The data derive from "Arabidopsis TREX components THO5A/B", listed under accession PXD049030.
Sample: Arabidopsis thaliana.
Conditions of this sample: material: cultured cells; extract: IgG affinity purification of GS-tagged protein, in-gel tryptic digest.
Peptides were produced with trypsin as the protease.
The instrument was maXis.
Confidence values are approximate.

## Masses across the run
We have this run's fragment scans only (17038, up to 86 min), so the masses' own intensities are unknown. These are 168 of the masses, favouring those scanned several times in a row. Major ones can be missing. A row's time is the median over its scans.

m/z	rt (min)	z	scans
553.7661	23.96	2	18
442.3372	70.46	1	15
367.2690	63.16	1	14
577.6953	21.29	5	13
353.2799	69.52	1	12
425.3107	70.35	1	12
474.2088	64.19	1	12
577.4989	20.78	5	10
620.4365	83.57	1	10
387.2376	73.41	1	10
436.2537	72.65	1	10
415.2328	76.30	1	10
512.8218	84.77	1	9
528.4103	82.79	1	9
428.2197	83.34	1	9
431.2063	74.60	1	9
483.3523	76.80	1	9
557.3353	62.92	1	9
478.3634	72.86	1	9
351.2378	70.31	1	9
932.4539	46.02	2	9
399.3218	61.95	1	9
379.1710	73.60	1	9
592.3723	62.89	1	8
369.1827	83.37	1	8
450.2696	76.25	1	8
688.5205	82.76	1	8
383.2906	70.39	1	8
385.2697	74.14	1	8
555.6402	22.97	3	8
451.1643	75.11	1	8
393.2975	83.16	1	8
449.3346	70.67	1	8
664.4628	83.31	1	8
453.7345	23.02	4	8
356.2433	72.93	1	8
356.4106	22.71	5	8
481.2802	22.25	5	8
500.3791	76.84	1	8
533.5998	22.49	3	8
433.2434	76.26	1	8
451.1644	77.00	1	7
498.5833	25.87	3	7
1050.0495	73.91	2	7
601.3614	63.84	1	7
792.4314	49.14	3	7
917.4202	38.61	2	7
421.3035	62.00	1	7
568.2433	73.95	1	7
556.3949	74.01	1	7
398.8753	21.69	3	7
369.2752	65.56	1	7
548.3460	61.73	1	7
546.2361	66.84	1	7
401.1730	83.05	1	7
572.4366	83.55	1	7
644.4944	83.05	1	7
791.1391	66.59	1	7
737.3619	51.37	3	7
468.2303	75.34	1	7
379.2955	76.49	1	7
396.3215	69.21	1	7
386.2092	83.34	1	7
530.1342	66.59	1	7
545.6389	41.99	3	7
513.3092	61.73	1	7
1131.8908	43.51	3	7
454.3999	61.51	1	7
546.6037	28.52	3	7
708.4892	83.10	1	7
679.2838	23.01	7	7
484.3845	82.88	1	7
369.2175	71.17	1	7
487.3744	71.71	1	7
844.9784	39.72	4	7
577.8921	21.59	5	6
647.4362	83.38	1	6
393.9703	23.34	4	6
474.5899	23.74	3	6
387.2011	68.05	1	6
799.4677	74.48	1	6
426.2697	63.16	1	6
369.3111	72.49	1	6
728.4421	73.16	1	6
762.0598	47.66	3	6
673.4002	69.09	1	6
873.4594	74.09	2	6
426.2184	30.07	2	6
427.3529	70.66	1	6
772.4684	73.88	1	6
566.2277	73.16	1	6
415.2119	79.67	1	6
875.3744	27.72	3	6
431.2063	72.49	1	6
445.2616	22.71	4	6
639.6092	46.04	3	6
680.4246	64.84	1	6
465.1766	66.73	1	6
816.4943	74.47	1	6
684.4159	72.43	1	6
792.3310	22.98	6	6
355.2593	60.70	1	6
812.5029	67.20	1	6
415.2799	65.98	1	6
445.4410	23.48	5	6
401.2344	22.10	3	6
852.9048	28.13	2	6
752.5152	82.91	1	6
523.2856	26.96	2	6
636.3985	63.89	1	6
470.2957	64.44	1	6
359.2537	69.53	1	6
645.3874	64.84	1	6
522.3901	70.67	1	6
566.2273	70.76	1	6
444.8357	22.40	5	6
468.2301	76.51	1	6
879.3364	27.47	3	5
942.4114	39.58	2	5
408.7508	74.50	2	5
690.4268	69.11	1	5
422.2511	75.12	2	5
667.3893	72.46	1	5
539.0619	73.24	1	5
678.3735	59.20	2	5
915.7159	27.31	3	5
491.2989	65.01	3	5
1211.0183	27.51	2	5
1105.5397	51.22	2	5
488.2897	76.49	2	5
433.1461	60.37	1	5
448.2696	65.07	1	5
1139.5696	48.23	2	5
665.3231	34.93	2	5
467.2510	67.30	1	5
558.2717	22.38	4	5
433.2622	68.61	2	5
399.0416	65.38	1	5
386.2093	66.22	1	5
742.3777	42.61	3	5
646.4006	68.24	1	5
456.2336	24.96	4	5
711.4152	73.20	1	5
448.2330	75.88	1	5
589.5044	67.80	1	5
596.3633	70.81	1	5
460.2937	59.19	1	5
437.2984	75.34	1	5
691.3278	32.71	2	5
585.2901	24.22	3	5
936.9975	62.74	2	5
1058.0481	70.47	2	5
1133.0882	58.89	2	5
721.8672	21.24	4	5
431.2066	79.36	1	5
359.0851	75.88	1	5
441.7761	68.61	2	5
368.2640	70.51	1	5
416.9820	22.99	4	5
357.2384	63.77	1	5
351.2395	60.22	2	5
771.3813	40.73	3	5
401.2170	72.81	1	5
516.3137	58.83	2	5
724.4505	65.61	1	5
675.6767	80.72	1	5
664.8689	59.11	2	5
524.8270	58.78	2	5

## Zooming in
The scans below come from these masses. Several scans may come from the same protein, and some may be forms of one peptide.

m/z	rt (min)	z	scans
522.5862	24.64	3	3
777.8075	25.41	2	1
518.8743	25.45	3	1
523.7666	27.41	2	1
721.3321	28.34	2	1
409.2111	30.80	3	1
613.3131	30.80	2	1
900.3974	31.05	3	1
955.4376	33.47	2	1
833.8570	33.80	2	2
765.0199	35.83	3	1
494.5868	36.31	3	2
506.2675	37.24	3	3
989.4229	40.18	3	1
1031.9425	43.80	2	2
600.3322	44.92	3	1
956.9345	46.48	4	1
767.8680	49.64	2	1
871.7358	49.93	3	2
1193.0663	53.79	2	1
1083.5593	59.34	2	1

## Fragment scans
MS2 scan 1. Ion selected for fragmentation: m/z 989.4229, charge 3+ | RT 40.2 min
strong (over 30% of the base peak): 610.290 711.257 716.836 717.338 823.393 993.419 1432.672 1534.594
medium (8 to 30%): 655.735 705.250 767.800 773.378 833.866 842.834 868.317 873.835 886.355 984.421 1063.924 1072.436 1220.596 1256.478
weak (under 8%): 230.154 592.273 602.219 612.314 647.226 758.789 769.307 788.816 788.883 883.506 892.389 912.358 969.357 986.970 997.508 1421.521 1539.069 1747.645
Annotated peaks:
m/z 823.39: y7
m/z 1220.60: y11
m/z 1432.67: y13 +PD
m/z 716.84: y13(2+)
m/z 773.38: y14(2+) +L
m/z 647.23: b10(2+)
m/z 1421.52: b11 +Q
m/z 711.26: b11(2+)
m/z 1534.59: b12 +L
m/z 767.80: b12(2+)
m/z 873.84: b14(2+) +PD
m/z 1072.44: b18(2+)
m/z 758.79: b12-18(2+)
m/z 1063.92: b18-17(2+)
Top candidate: SEERC(cam)DEEEEQLPDPNSVPTDFTSR
Reliability: 60%
Alternative assignments: another sequence or form - 40%
From: hypothetical protein (AT9943_LOCUS14297, A0A7G2EW36), if the peptide is right

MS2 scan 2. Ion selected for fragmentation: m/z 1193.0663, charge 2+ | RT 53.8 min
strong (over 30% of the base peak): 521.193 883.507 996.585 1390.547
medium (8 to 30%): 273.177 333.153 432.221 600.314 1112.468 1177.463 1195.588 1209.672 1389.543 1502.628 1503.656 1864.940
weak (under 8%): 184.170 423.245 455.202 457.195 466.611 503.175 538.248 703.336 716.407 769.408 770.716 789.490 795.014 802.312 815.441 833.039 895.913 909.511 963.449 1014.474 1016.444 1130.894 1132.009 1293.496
Annotated peaks:
m/z 521.19: y4
m/z 1177.46: y11
m/z 1389.54: y13 +PD
m/z 1502.63: y14 +I
m/z 333.15: b3 +FGQ
m/z 432.22: b4 +V
m/z 600.31: b6 +PA
m/z 883.51: b9 +GLI
m/z 996.59: b10 +I
m/z 1864.94: b19
m/z 457.20: y4-64
m/z 503.18: y4-18
Top candidate: FGQVPAGLIIPDPATNDSAPM(ox)EE
Reliability: 90%
Alternative assignments: none
From: U2 small nuclear ribonucleoprotein A' (U2A', P43333)

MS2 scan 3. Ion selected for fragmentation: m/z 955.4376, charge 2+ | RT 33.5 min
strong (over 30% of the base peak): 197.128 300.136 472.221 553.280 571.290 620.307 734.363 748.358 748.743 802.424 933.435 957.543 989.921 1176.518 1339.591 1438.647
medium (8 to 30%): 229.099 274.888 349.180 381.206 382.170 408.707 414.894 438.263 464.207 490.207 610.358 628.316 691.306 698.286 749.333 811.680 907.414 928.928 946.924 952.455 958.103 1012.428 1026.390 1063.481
Annotated peaks:
m/z 349.18: y3 +SSR
m/z 464.21: y4 +D
m/z 620.31: y6 +GV
m/z 748.36: y7 +Q
m/z 933.44: y9 +GQ
m/z 1176.52: y11 +NE
m/z 1339.59: y12 +Y
m/z 1438.65: y13 +V
m/z 229.10: b2 +PM
m/z 300.14: b3 +A
m/z 472.22: b5 +TA
m/z 571.29: b6 +V
m/z 734.36: b7 +Y
m/z 553.28: b6-18
m/z 946.92: parent-17(2+)
Top candidate: PMATAVYNEGQQGVDSSR
Reliability: 99%
Alternative assignments: none
From: At5g22040 (At5g22040, Q9C584)

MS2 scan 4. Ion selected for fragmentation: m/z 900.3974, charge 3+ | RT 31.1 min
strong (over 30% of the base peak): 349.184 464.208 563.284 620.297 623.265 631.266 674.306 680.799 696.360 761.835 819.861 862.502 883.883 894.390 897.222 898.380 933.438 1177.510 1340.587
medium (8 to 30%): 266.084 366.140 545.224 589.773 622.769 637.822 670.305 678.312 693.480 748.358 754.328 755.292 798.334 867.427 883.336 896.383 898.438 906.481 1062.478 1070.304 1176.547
Against scan 3, this peptide measures about 789.31 Da heavier. The peaks in common include that scan's y3, y4, y6, y7 and y9.
Annotated peaks:
m/z 349.18: y3 +SSR
m/z 464.21: y4 +D
m/z 563.28: y5 +V
m/z 620.30: y6 +G
m/z 748.36: y7 +Q
m/z 933.44: y9 +GQ
m/z 1062.48: y10 +E
m/z 1176.55: y11 +N
m/z 670.31: y12(2+) +Y
m/z 545.22: b10(2+)
m/z 631.27: b12(2+) +TA
m/z 680.80: b13(2+) +V
m/z 883.88: b16(2+) +YNE
m/z 366.14: b4-18
m/z 894.39: parent-18(3+)
Top candidate: DGPNM(ox)SRPM(ox)ATAVYNEGQQGVDSSR
Reliability: 90%
Alternative assignments: none
From: At5g22040 (At5g22040, Q9C584)

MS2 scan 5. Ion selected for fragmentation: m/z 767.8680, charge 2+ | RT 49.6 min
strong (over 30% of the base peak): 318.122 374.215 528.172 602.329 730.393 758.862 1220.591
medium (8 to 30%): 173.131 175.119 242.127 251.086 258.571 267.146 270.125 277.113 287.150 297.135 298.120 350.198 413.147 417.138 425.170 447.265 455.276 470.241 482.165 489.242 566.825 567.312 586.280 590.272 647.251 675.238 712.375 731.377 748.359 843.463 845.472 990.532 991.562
Annotated peaks:
m/z 175.12: y1 +R
m/z 374.22: y3 +AQ
m/z 489.24: y4 +D
m/z 602.33: y5 +L
m/z 730.39: y6 +Q
m/z 843.46: y7 +L
m/z 990.53: y8 +F
m/z 1220.59: y10 +DD
m/z 712.38: y6-18
m/z 297.14: b2-18
m/z 298.12: b2-17
m/z 413.15: b3-17
m/z 528.17: b4-17
m/z 675.24: b5-17
m/z 287.15: a2
m/z 758.86: parent-18(2+)
m/z 417.14: int WDD
Top candidate: QWDDFLQLDAQR
Reliability: 99%
Alternative assignments: none
From: hypothetical protein (AT9943_LOCUS14297, A0A7G2EW36)

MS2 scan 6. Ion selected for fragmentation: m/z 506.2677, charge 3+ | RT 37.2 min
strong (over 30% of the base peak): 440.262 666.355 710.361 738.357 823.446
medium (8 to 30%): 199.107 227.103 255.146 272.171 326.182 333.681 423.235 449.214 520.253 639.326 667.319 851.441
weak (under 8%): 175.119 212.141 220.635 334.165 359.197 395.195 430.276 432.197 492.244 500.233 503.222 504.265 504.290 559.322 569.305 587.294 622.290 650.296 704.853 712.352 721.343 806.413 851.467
Annotated peaks:
m/z 175.12: y1 +R
m/z 272.17: y2 +P
m/z 440.26: y4 +PA
m/z 220.64: y4(2+)
m/z 569.31: y5 +E
m/z 666.36: y6 +P
m/z 333.68: y6(2+)
m/z 449.21: b3 +RYE
m/z 520.25: b4 +A
m/z 667.32: b5 +F
m/z 334.17: b5(2+)
m/z 738.36: b6 +A
m/z 851.44: b7 +L
m/z 255.15: y2-17
m/z 326.18: y3-17
m/z 423.24: y4-17
m/z 503.22: b4-17
m/z 650.30: b5-17
m/z 639.33: a5
m/z 710.36: a6
m/z 823.45: a7
m/z 199.11: int PE-28
m/z 227.10: int PE
m/z 395.20: int PEPA
m/z 492.24: int PEPAP
Top candidate: RYEAFALPEPAPR
Reliability: 99%
Alternative assignments: none
From: Pinin/SDK/MemA protein domain-containing protein (At1g15200, A0A654E9Y9)

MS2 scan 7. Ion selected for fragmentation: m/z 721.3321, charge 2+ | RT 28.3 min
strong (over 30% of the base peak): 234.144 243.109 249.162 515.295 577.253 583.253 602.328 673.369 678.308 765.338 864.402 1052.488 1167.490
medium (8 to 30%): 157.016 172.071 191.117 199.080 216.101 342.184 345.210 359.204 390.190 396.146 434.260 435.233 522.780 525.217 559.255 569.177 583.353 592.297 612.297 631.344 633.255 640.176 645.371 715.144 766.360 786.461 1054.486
Annotated peaks:
m/z 234.14: y2 +SK
m/z 577.25: y5 +NND
m/z 678.31: y6 +T
m/z 765.34: y7 +S
m/z 864.40: y8 +V
m/z 1052.49: y10 +ST
m/z 172.07: b2 +GN
m/z 243.11: b3 +A
m/z 559.26: y5-18
Top candidate: GNAFSTVSTNNDSK
Reliability: 99%
Alternative assignments: none
From: U11/U12 small nuclear ribonucleoprotein 65 kDa protein (SNRNP65, Q8RWV8)

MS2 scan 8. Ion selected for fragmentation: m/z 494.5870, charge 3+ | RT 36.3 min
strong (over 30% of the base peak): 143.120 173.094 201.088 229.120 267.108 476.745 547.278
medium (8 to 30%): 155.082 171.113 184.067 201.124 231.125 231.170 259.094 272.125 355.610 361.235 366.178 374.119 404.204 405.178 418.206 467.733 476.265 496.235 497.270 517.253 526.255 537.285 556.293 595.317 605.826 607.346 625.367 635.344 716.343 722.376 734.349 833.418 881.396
Annotated peaks:
m/z 231.17: y2 +VL
m/z 497.27: y4 +HE
m/z 625.37: y5 +K
m/z 556.29: y9(2+)
m/z 605.83: y10(2+) +V
m/z 201.09: b2 +AE
m/z 272.13: b3 +A
m/z 607.35: y5-18
m/z 547.28: y9-18(2+)
m/z 173.09: a2
m/z 366.18: int HEV
m/z 374.12: int EED
Top candidate: AEAVEEDIKHEVL
Reliability: 99%
Alternative assignments: none
From: Pinin/SDK/MemA protein domain-containing protein (At1g15200, A0A654E9Y9)

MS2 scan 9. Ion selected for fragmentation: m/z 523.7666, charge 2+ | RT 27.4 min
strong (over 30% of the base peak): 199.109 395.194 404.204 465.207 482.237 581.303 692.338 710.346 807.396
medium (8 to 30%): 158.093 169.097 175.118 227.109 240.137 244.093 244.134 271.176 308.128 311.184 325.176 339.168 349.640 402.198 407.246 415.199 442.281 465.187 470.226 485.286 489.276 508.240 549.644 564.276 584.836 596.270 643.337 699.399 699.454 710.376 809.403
Annotated peaks:
m/z 175.12: y1 +R
m/z 482.24: y4 +SGY
m/z 581.30: y5 +V
m/z 710.35: y6 +E
m/z 807.40: y7 +P
m/z 404.20: y7(2+)
m/z 240.14: b2 +(pyro)-QK
m/z 158.09: y1-17
m/z 465.21: y4-17
m/z 564.28: y5-17
m/z 395.19: y7-18(2+)
m/z 470.23: int PEVSG
Top candidate: (pyro)-QKPEVSGYR
Reliability: 99%
Alternative assignments: none
From: hypothetical protein (AT9943_LOCUS14297, A0A7G2EW36)

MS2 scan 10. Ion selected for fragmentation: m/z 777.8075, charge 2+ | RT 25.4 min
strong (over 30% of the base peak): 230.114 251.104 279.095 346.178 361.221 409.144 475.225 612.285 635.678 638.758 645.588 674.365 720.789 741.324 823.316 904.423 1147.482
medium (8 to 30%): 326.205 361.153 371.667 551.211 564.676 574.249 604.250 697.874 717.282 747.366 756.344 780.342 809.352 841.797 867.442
Annotated peaks:
m/z 346.18: y4
m/z 475.23: y5 +E
m/z 612.29: y6 +H
m/z 741.32: y7 +E
m/z 1147.48: y11
m/z 574.25: y11(2+)
m/z 638.76: y12(2+) +E
m/z 279.10: b2 +DY
m/z 251.10: a2
Top candidate: DYEGGEYEHEGGGR
Reliability: 90%
Alternative assignments: none
From: U1 small nuclear ribonucleoprotein 70 kDa (RNU1, Q42404)

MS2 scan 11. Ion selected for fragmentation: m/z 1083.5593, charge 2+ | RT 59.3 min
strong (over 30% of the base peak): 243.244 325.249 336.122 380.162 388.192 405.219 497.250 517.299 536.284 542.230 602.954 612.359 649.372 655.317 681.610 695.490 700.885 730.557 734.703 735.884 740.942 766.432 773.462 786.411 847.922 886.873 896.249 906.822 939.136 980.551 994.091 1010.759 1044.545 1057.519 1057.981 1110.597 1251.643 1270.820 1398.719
Annotated peaks:
m/z 980.55: y8
m/z 1251.64: y11 +AAE
m/z 1398.72: y12 +F
m/z 542.23: b4
m/z 655.32: b5 +L
m/z 1057.52: b9
Top candidate: SYQYLLFAAEPYEIIAFK
Reliability: 90%
Alternative assignments: none
From: hypothetical protein (AT9943_LOCUS8299, A0A7G2EEZ1)

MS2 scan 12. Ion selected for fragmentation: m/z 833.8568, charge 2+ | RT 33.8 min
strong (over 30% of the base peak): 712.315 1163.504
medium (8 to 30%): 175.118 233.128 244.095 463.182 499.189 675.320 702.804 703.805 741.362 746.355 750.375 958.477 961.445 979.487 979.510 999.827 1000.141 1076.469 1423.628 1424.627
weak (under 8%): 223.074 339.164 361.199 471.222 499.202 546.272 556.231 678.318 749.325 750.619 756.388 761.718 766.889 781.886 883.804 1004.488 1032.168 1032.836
Annotated peaks:
m/z 175.12: y1 +R
m/z 361.20: y2 +W
m/z 546.27: y4 +GQ
m/z 675.32: y5 +E
m/z 746.36: y6 +A
m/z 961.45: y8 +SQ
m/z 1076.47: y9 +D
m/z 1163.50: y10 +S
m/z 1423.63: y12 +PY
m/z 712.32: y12(2+)
m/z 244.10: b2 +DQ
m/z 703.81: y12-17(2+)
m/z 463.18: int PYSD
Top candidate: DQPYSDSQAEGQWR
Reliability: 99%
Alternative assignments: none
From: At5g22040 (At5g22040, Q9C584)

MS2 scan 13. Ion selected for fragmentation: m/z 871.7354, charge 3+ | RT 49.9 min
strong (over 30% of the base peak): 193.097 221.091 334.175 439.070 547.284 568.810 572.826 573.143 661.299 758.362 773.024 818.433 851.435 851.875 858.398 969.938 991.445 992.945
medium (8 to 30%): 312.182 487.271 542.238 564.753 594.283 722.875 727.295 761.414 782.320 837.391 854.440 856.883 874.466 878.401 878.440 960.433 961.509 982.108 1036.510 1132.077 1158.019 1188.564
Annotated peaks: no ion series assigned
Top candidate: no peptide assigned

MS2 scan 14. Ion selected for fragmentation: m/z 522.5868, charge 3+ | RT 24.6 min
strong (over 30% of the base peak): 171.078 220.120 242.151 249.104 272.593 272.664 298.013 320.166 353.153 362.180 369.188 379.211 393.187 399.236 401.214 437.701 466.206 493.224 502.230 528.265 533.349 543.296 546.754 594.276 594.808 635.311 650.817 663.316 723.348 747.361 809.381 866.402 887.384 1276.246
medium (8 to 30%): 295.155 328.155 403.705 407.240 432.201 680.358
Annotated peaks:
m/z 401.21: y3 +PER
m/z 635.31: y5 +SF
m/z 809.38: y7 +SS
m/z 866.40: y8 +G
m/z 502.23: y9(2+) +H
m/z 594.28: y11(2+) +PS
m/z 650.82: y12(2+) +L
m/z 379.21: b3 +QHL
m/z 493.22: y9-18(2+)
m/z 362.18: b3-17
m/z 466.21: int PSHGS
Top candidate: QHLPSHGSSSFPER
Reliability: 99%
Alternative assignments: none
From: hypothetical protein (AT9943_LOCUS14297, A0A7G2EW36)

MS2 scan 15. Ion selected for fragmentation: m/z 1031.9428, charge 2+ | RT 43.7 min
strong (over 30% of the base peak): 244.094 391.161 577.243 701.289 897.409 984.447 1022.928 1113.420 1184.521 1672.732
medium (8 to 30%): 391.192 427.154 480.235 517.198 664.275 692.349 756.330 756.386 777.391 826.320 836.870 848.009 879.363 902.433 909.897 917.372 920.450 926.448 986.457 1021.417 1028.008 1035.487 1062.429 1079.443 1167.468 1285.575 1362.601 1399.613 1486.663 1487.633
Annotated peaks:
m/z 701.29: y5
m/z 897.41: y7 +PV
m/z 984.45: y8 +S
m/z 1184.52: y10 +AE
m/z 1285.58: y11 +T
m/z 1399.61: y12 +N
m/z 1486.66: y13 +S
m/z 1672.73: y14 +W
m/z 836.87: y14(2+)
m/z 244.09: b2 +DQ
m/z 391.16: b3 +F
m/z 577.24: b4 +W
m/z 664.28: b5 +S
m/z 879.36: b7 +NT
m/z 1079.44: b9 +AE
m/z 1362.60: b12 +SPV
m/z 920.45: y8-64
m/z 1062.43: b9-17
m/z 1022.93: parent-18(2+)
Top candidate: DQFWSNTAESPVSEYM(ox)R
Reliability: 99%
Alternative assignments: none
From: Protein HAIKU1 (IKU1, O82170)

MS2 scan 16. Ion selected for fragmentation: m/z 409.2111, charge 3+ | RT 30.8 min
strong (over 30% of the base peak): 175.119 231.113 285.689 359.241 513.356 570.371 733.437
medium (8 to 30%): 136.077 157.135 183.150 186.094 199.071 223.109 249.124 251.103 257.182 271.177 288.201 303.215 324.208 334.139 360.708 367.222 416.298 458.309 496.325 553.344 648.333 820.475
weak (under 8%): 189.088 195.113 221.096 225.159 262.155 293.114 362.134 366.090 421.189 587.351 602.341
Annotated peaks:
m/z 175.12: y1 +R
m/z 303.22: y2 +K
m/z 416.30: y3 +I
m/z 513.36: y4 +P
m/z 257.18: y4(2+)
m/z 570.37: y5 +G
m/z 285.69: y5(2+)
m/z 733.44: y6 +Y
m/z 367.22: y6(2+)
m/z 820.48: y7 +S
m/z 496.33: y4-17
m/z 553.34: y5-17
m/z 249.12: a2
m/z 223.11: int SY-28
m/z 251.10: int SY
m/z 136.08: immonium Y
Top candidate: EFESYGPIKR
Reliability: 99%
Alternative assignments: none
From: U1 small nuclear ribonucleoprotein 70 kDa (RNU1, Q42404)

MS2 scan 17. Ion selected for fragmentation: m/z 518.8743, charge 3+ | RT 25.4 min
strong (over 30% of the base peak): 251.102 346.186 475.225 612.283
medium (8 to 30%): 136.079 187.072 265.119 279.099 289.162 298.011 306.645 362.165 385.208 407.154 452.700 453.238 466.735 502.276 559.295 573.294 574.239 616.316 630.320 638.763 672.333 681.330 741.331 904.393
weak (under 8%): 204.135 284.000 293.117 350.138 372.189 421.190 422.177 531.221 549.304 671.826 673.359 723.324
Same neutral mass as scan 10, in a different charge state and at about the same time. The peaks in common include scan 10's b2, y4, y5, y6, y7, y11(2+) and y12(2+).
Annotated peaks:
m/z 289.16: y3 +GGR
m/z 346.19: y4 +G
m/z 475.23: y5 +E
m/z 612.28: y6 +H
m/z 306.65: y6(2+)
m/z 741.33: y7 +E
m/z 904.39: y8 +Y
m/z 452.70: y8(2+)
m/z 574.24: y11(2+) +GGE
m/z 638.76: y12(2+) +E
m/z 279.10: b2 +DY
m/z 723.32: y7-18
m/z 362.17: y7-18(2+)
m/z 251.10: a2
m/z 187.07: int EG
m/z 350.14: int YEG
m/z 407.15: int YEGG
Top candidate: DYEGGEYEHEGGGR
Reliability: 99%
Alternative assignments: none
From: U1 small nuclear ribonucleoprotein 70 kDa (RNU1, Q42404)

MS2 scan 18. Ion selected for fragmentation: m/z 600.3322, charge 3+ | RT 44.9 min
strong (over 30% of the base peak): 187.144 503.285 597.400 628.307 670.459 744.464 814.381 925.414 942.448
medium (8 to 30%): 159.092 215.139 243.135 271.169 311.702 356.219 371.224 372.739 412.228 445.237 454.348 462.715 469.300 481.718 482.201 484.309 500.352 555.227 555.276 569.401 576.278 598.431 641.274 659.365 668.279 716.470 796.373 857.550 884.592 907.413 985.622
Annotated peaks:
m/z 412.23: y3 +HQK
m/z 628.31: y5 +SE
m/z 814.38: y6 +W
m/z 942.45: y7 +Q
m/z 371.22: b3 +KLE
m/z 484.31: b4 +L
m/z 597.40: b5 +L
m/z 744.46: b6 +F
m/z 372.74: b6(2+)
m/z 857.55: b7 +L
m/z 985.62: b8 +Q
m/z 796.37: y6-18
m/z 925.41: y7-17
m/z 462.72: y7-18(2+)
m/z 569.40: a5
m/z 716.47: a6
m/z 215.14: int LE-28
m/z 243.14: int LE
m/z 356.22: int LEL
m/z 469.30: int LELL
m/z 482.20: int SEHQ
m/z 503.29: int ELLF
m/z 159.09: immonium W
Top candidate: KLELLFLQWSEHQK
Reliability: 99%
Alternative assignments: none
From: Pinin/SDK/MemA protein domain-containing protein (At1g15200, A0A654E9Y9)

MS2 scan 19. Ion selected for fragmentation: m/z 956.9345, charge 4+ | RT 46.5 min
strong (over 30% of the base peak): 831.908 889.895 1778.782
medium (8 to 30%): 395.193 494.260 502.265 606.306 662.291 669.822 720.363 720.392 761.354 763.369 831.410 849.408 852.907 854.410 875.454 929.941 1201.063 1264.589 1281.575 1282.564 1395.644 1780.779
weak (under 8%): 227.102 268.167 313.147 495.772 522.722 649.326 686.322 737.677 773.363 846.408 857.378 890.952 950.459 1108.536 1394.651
Annotated peaks:
m/z 502.27: y4
m/z 649.33: y5 +F
m/z 720.36: y6 +A
m/z 849.41: y7 +E
m/z 929.94: y16(2+)
m/z 1264.59: y23(2+)
m/z 950.46: y26(3+) +SAY
m/z 831.41: y7-18
Top candidate: QGNFADSSPASAYGAGQIQDPHSDFQGQLEAFTPER as its M+1 isotope
Reliability: 50%
Alternative assignments: QGN(deam)FADSSPASAYGAGQIQDPHSDFQGQLEAFTPER - 5%; another sequence or form - 45%
Either deamidation, or the instrument picked a heavier isotope.
From: At5g22040 (At5g22040, Q9C584), if the peptide is right

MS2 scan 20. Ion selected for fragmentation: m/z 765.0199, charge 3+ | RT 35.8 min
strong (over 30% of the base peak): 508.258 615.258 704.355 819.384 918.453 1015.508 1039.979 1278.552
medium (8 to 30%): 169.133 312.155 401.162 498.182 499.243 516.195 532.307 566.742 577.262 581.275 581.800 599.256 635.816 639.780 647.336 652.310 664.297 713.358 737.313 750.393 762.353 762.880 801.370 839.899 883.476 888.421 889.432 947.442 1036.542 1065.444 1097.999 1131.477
Annotated peaks:
m/z 532.31: y5
m/z 647.34: y6 +N(deam)
m/z 704.36: y7 +G
m/z 819.38: y8 +D
m/z 918.45: y9 +V
m/z 1015.51: y10 +P
m/z 508.26: y10(2+)
m/z 581.80: y11(2+) +F
m/z 839.90: y16(2+)
m/z 889.43: y17(2+) +V
m/z 1039.98: y20(2+) +GED
m/z 401.16: b4
m/z 516.20: b5 +D
m/z 615.26: b6 +V
m/z 1131.48: b11
m/z 1278.55: b12 +F
m/z 639.78: b12(2+)
m/z 801.37: y8-18
m/z 499.24: y10-18(2+)
m/z 498.18: b5-18
m/z 1065.44: b21-17(2+)
m/z 312.16: int PVD
Top candidate: VDGEDVSKDGEFPVDGN(deam)GTQVK
Reliability: 98%
Alternative assignments: none
From: Pinin/SDK/MemA protein domain-containing protein (At1g15200, A0A654E9Y9)

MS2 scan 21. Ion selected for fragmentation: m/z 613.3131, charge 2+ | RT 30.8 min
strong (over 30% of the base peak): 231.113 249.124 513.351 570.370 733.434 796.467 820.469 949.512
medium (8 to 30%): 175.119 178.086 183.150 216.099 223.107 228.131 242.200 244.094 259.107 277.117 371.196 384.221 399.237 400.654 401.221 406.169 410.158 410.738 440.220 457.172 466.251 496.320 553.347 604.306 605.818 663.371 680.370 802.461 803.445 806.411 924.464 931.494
Same neutral mass as scan 16, at another charge and at about the same time. Shared peaks include scan 16's y1, y4, y5, y6 and y7.
Annotated peaks:
m/z 175.12: y1 +R
m/z 513.35: y4 +PIK
m/z 570.37: y5 +G
m/z 733.43: y6 +Y
m/z 820.47: y7 +S
m/z 410.74: y7(2+)
m/z 949.51: y8 +E
m/z 277.12: b2 +EF
m/z 496.32: y4-17
m/z 553.35: y5-17
m/z 802.46: y7-18
m/z 803.45: y7-17
m/z 931.49: y8-18
m/z 466.25: y8-18(2+)
m/z 259.11: b2-18
m/z 249.12: a2
m/z 604.31: parent-18(2+)
Top candidate: EFESYGPIKR
Reliability: 99%
Alternative assignments: none
From: U1 small nuclear ribonucleoprotein 70 kDa (RNU1, Q42404)

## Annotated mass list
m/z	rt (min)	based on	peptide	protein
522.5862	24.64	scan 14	QHLPSHGSSSFPER	hypothetical protein (A0A7G2EW36)
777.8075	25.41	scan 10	DYEGGEYEHEGGGR	RNU1
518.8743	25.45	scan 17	DYEGGEYEHEGGGR	RNU1
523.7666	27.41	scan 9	(pyro)-QKPEVSGYR	hypothetical protein (A0A7G2EW36)
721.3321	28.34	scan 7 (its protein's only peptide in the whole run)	GNAFSTVSTNNDSK	SNRNP65 (rests on one peptide)
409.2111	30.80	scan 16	EFESYGPIKR	RNU1
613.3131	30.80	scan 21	EFESYGPIKR	RNU1
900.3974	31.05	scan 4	DGPNM(ox)SRPM(ox)ATAVYNEGQQGVDSSR	At5g22040 (Q9C584)
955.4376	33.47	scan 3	PMATAVYNEGQQGVDSSR	At5g22040 (Q9C584)
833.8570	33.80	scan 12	DQPYSDSQAEGQWR	At5g22040 (Q9C584)
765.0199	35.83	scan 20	VDGEDVSKDGEFPVDGN(deam)GTQVK	Pinin/SDK/MemA protein domain-containing protein (A0A654E9Y9)
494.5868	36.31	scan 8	AEAVEEDIKHEVL	Pinin/SDK/MemA protein domain-containing protein (A0A654E9Y9)
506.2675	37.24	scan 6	RYEAFALPEPAPR	Pinin/SDK/MemA protein domain-containing protein (A0A654E9Y9)
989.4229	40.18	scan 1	SEERC(cam)DEEEEQLPDPNSVPTDFTSR (uncertain)	hypothetical protein (A0A7G2EW36), if the peptide is right
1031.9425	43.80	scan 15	DQFWSNTAESPVSEYM(ox)R	IKU1
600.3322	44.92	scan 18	KLELLFLQWSEHQK	Pinin/SDK/MemA protein domain-containing protein (A0A654E9Y9)
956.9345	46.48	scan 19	QGNFADSSPASAYGAGQIQDPHSDFQGQLEAFTPER as its M+1 isotope (uncertain)	At5g22040 (Q9C584), if the peptide is right
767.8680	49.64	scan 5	QWDDFLQLDAQR	hypothetical protein (A0A7G2EW36)
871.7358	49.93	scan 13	not assigned	-
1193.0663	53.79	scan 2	FGQVPAGLIIPDPATNDSAPM(ox)EE	U2A'
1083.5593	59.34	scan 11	SYQYLLFAAEPYEIIAFK	hypothetical protein (A0A7G2EEZ1)

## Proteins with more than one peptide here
- Scans 3, 4 and 12: 3 peptides of At5g22040 (At5g22040, Q9C584). These scans cover residues 40-53 and 57-81 of its 284 residues. Scan 19 may belong here too.
- Scans 5, 9 and 14: 3 peptides of hypothetical protein (AT9943_LOCUS14297, A0A7G2EW36). These scans cover residues 216-229, 292-300 and 384-395 of its 479 residues. Scan 1 may belong here too.
- Scans 6, 8, 18 and 20: 4 peptides of Pinin/SDK/MemA protein domain-containing protein (At1g15200, A0A654E9Y9). These scans cover residues 81-102, 137-149, 241-254 and 458-470 of its 470 residues.
- Scans 10, 16, 17 and 21: 2 peptides of U1 small nuclear ribonucleoprotein 70 kDa (RNU1, Q42404). These scans cover residues 157-166 and 354-367 of its 427 residues.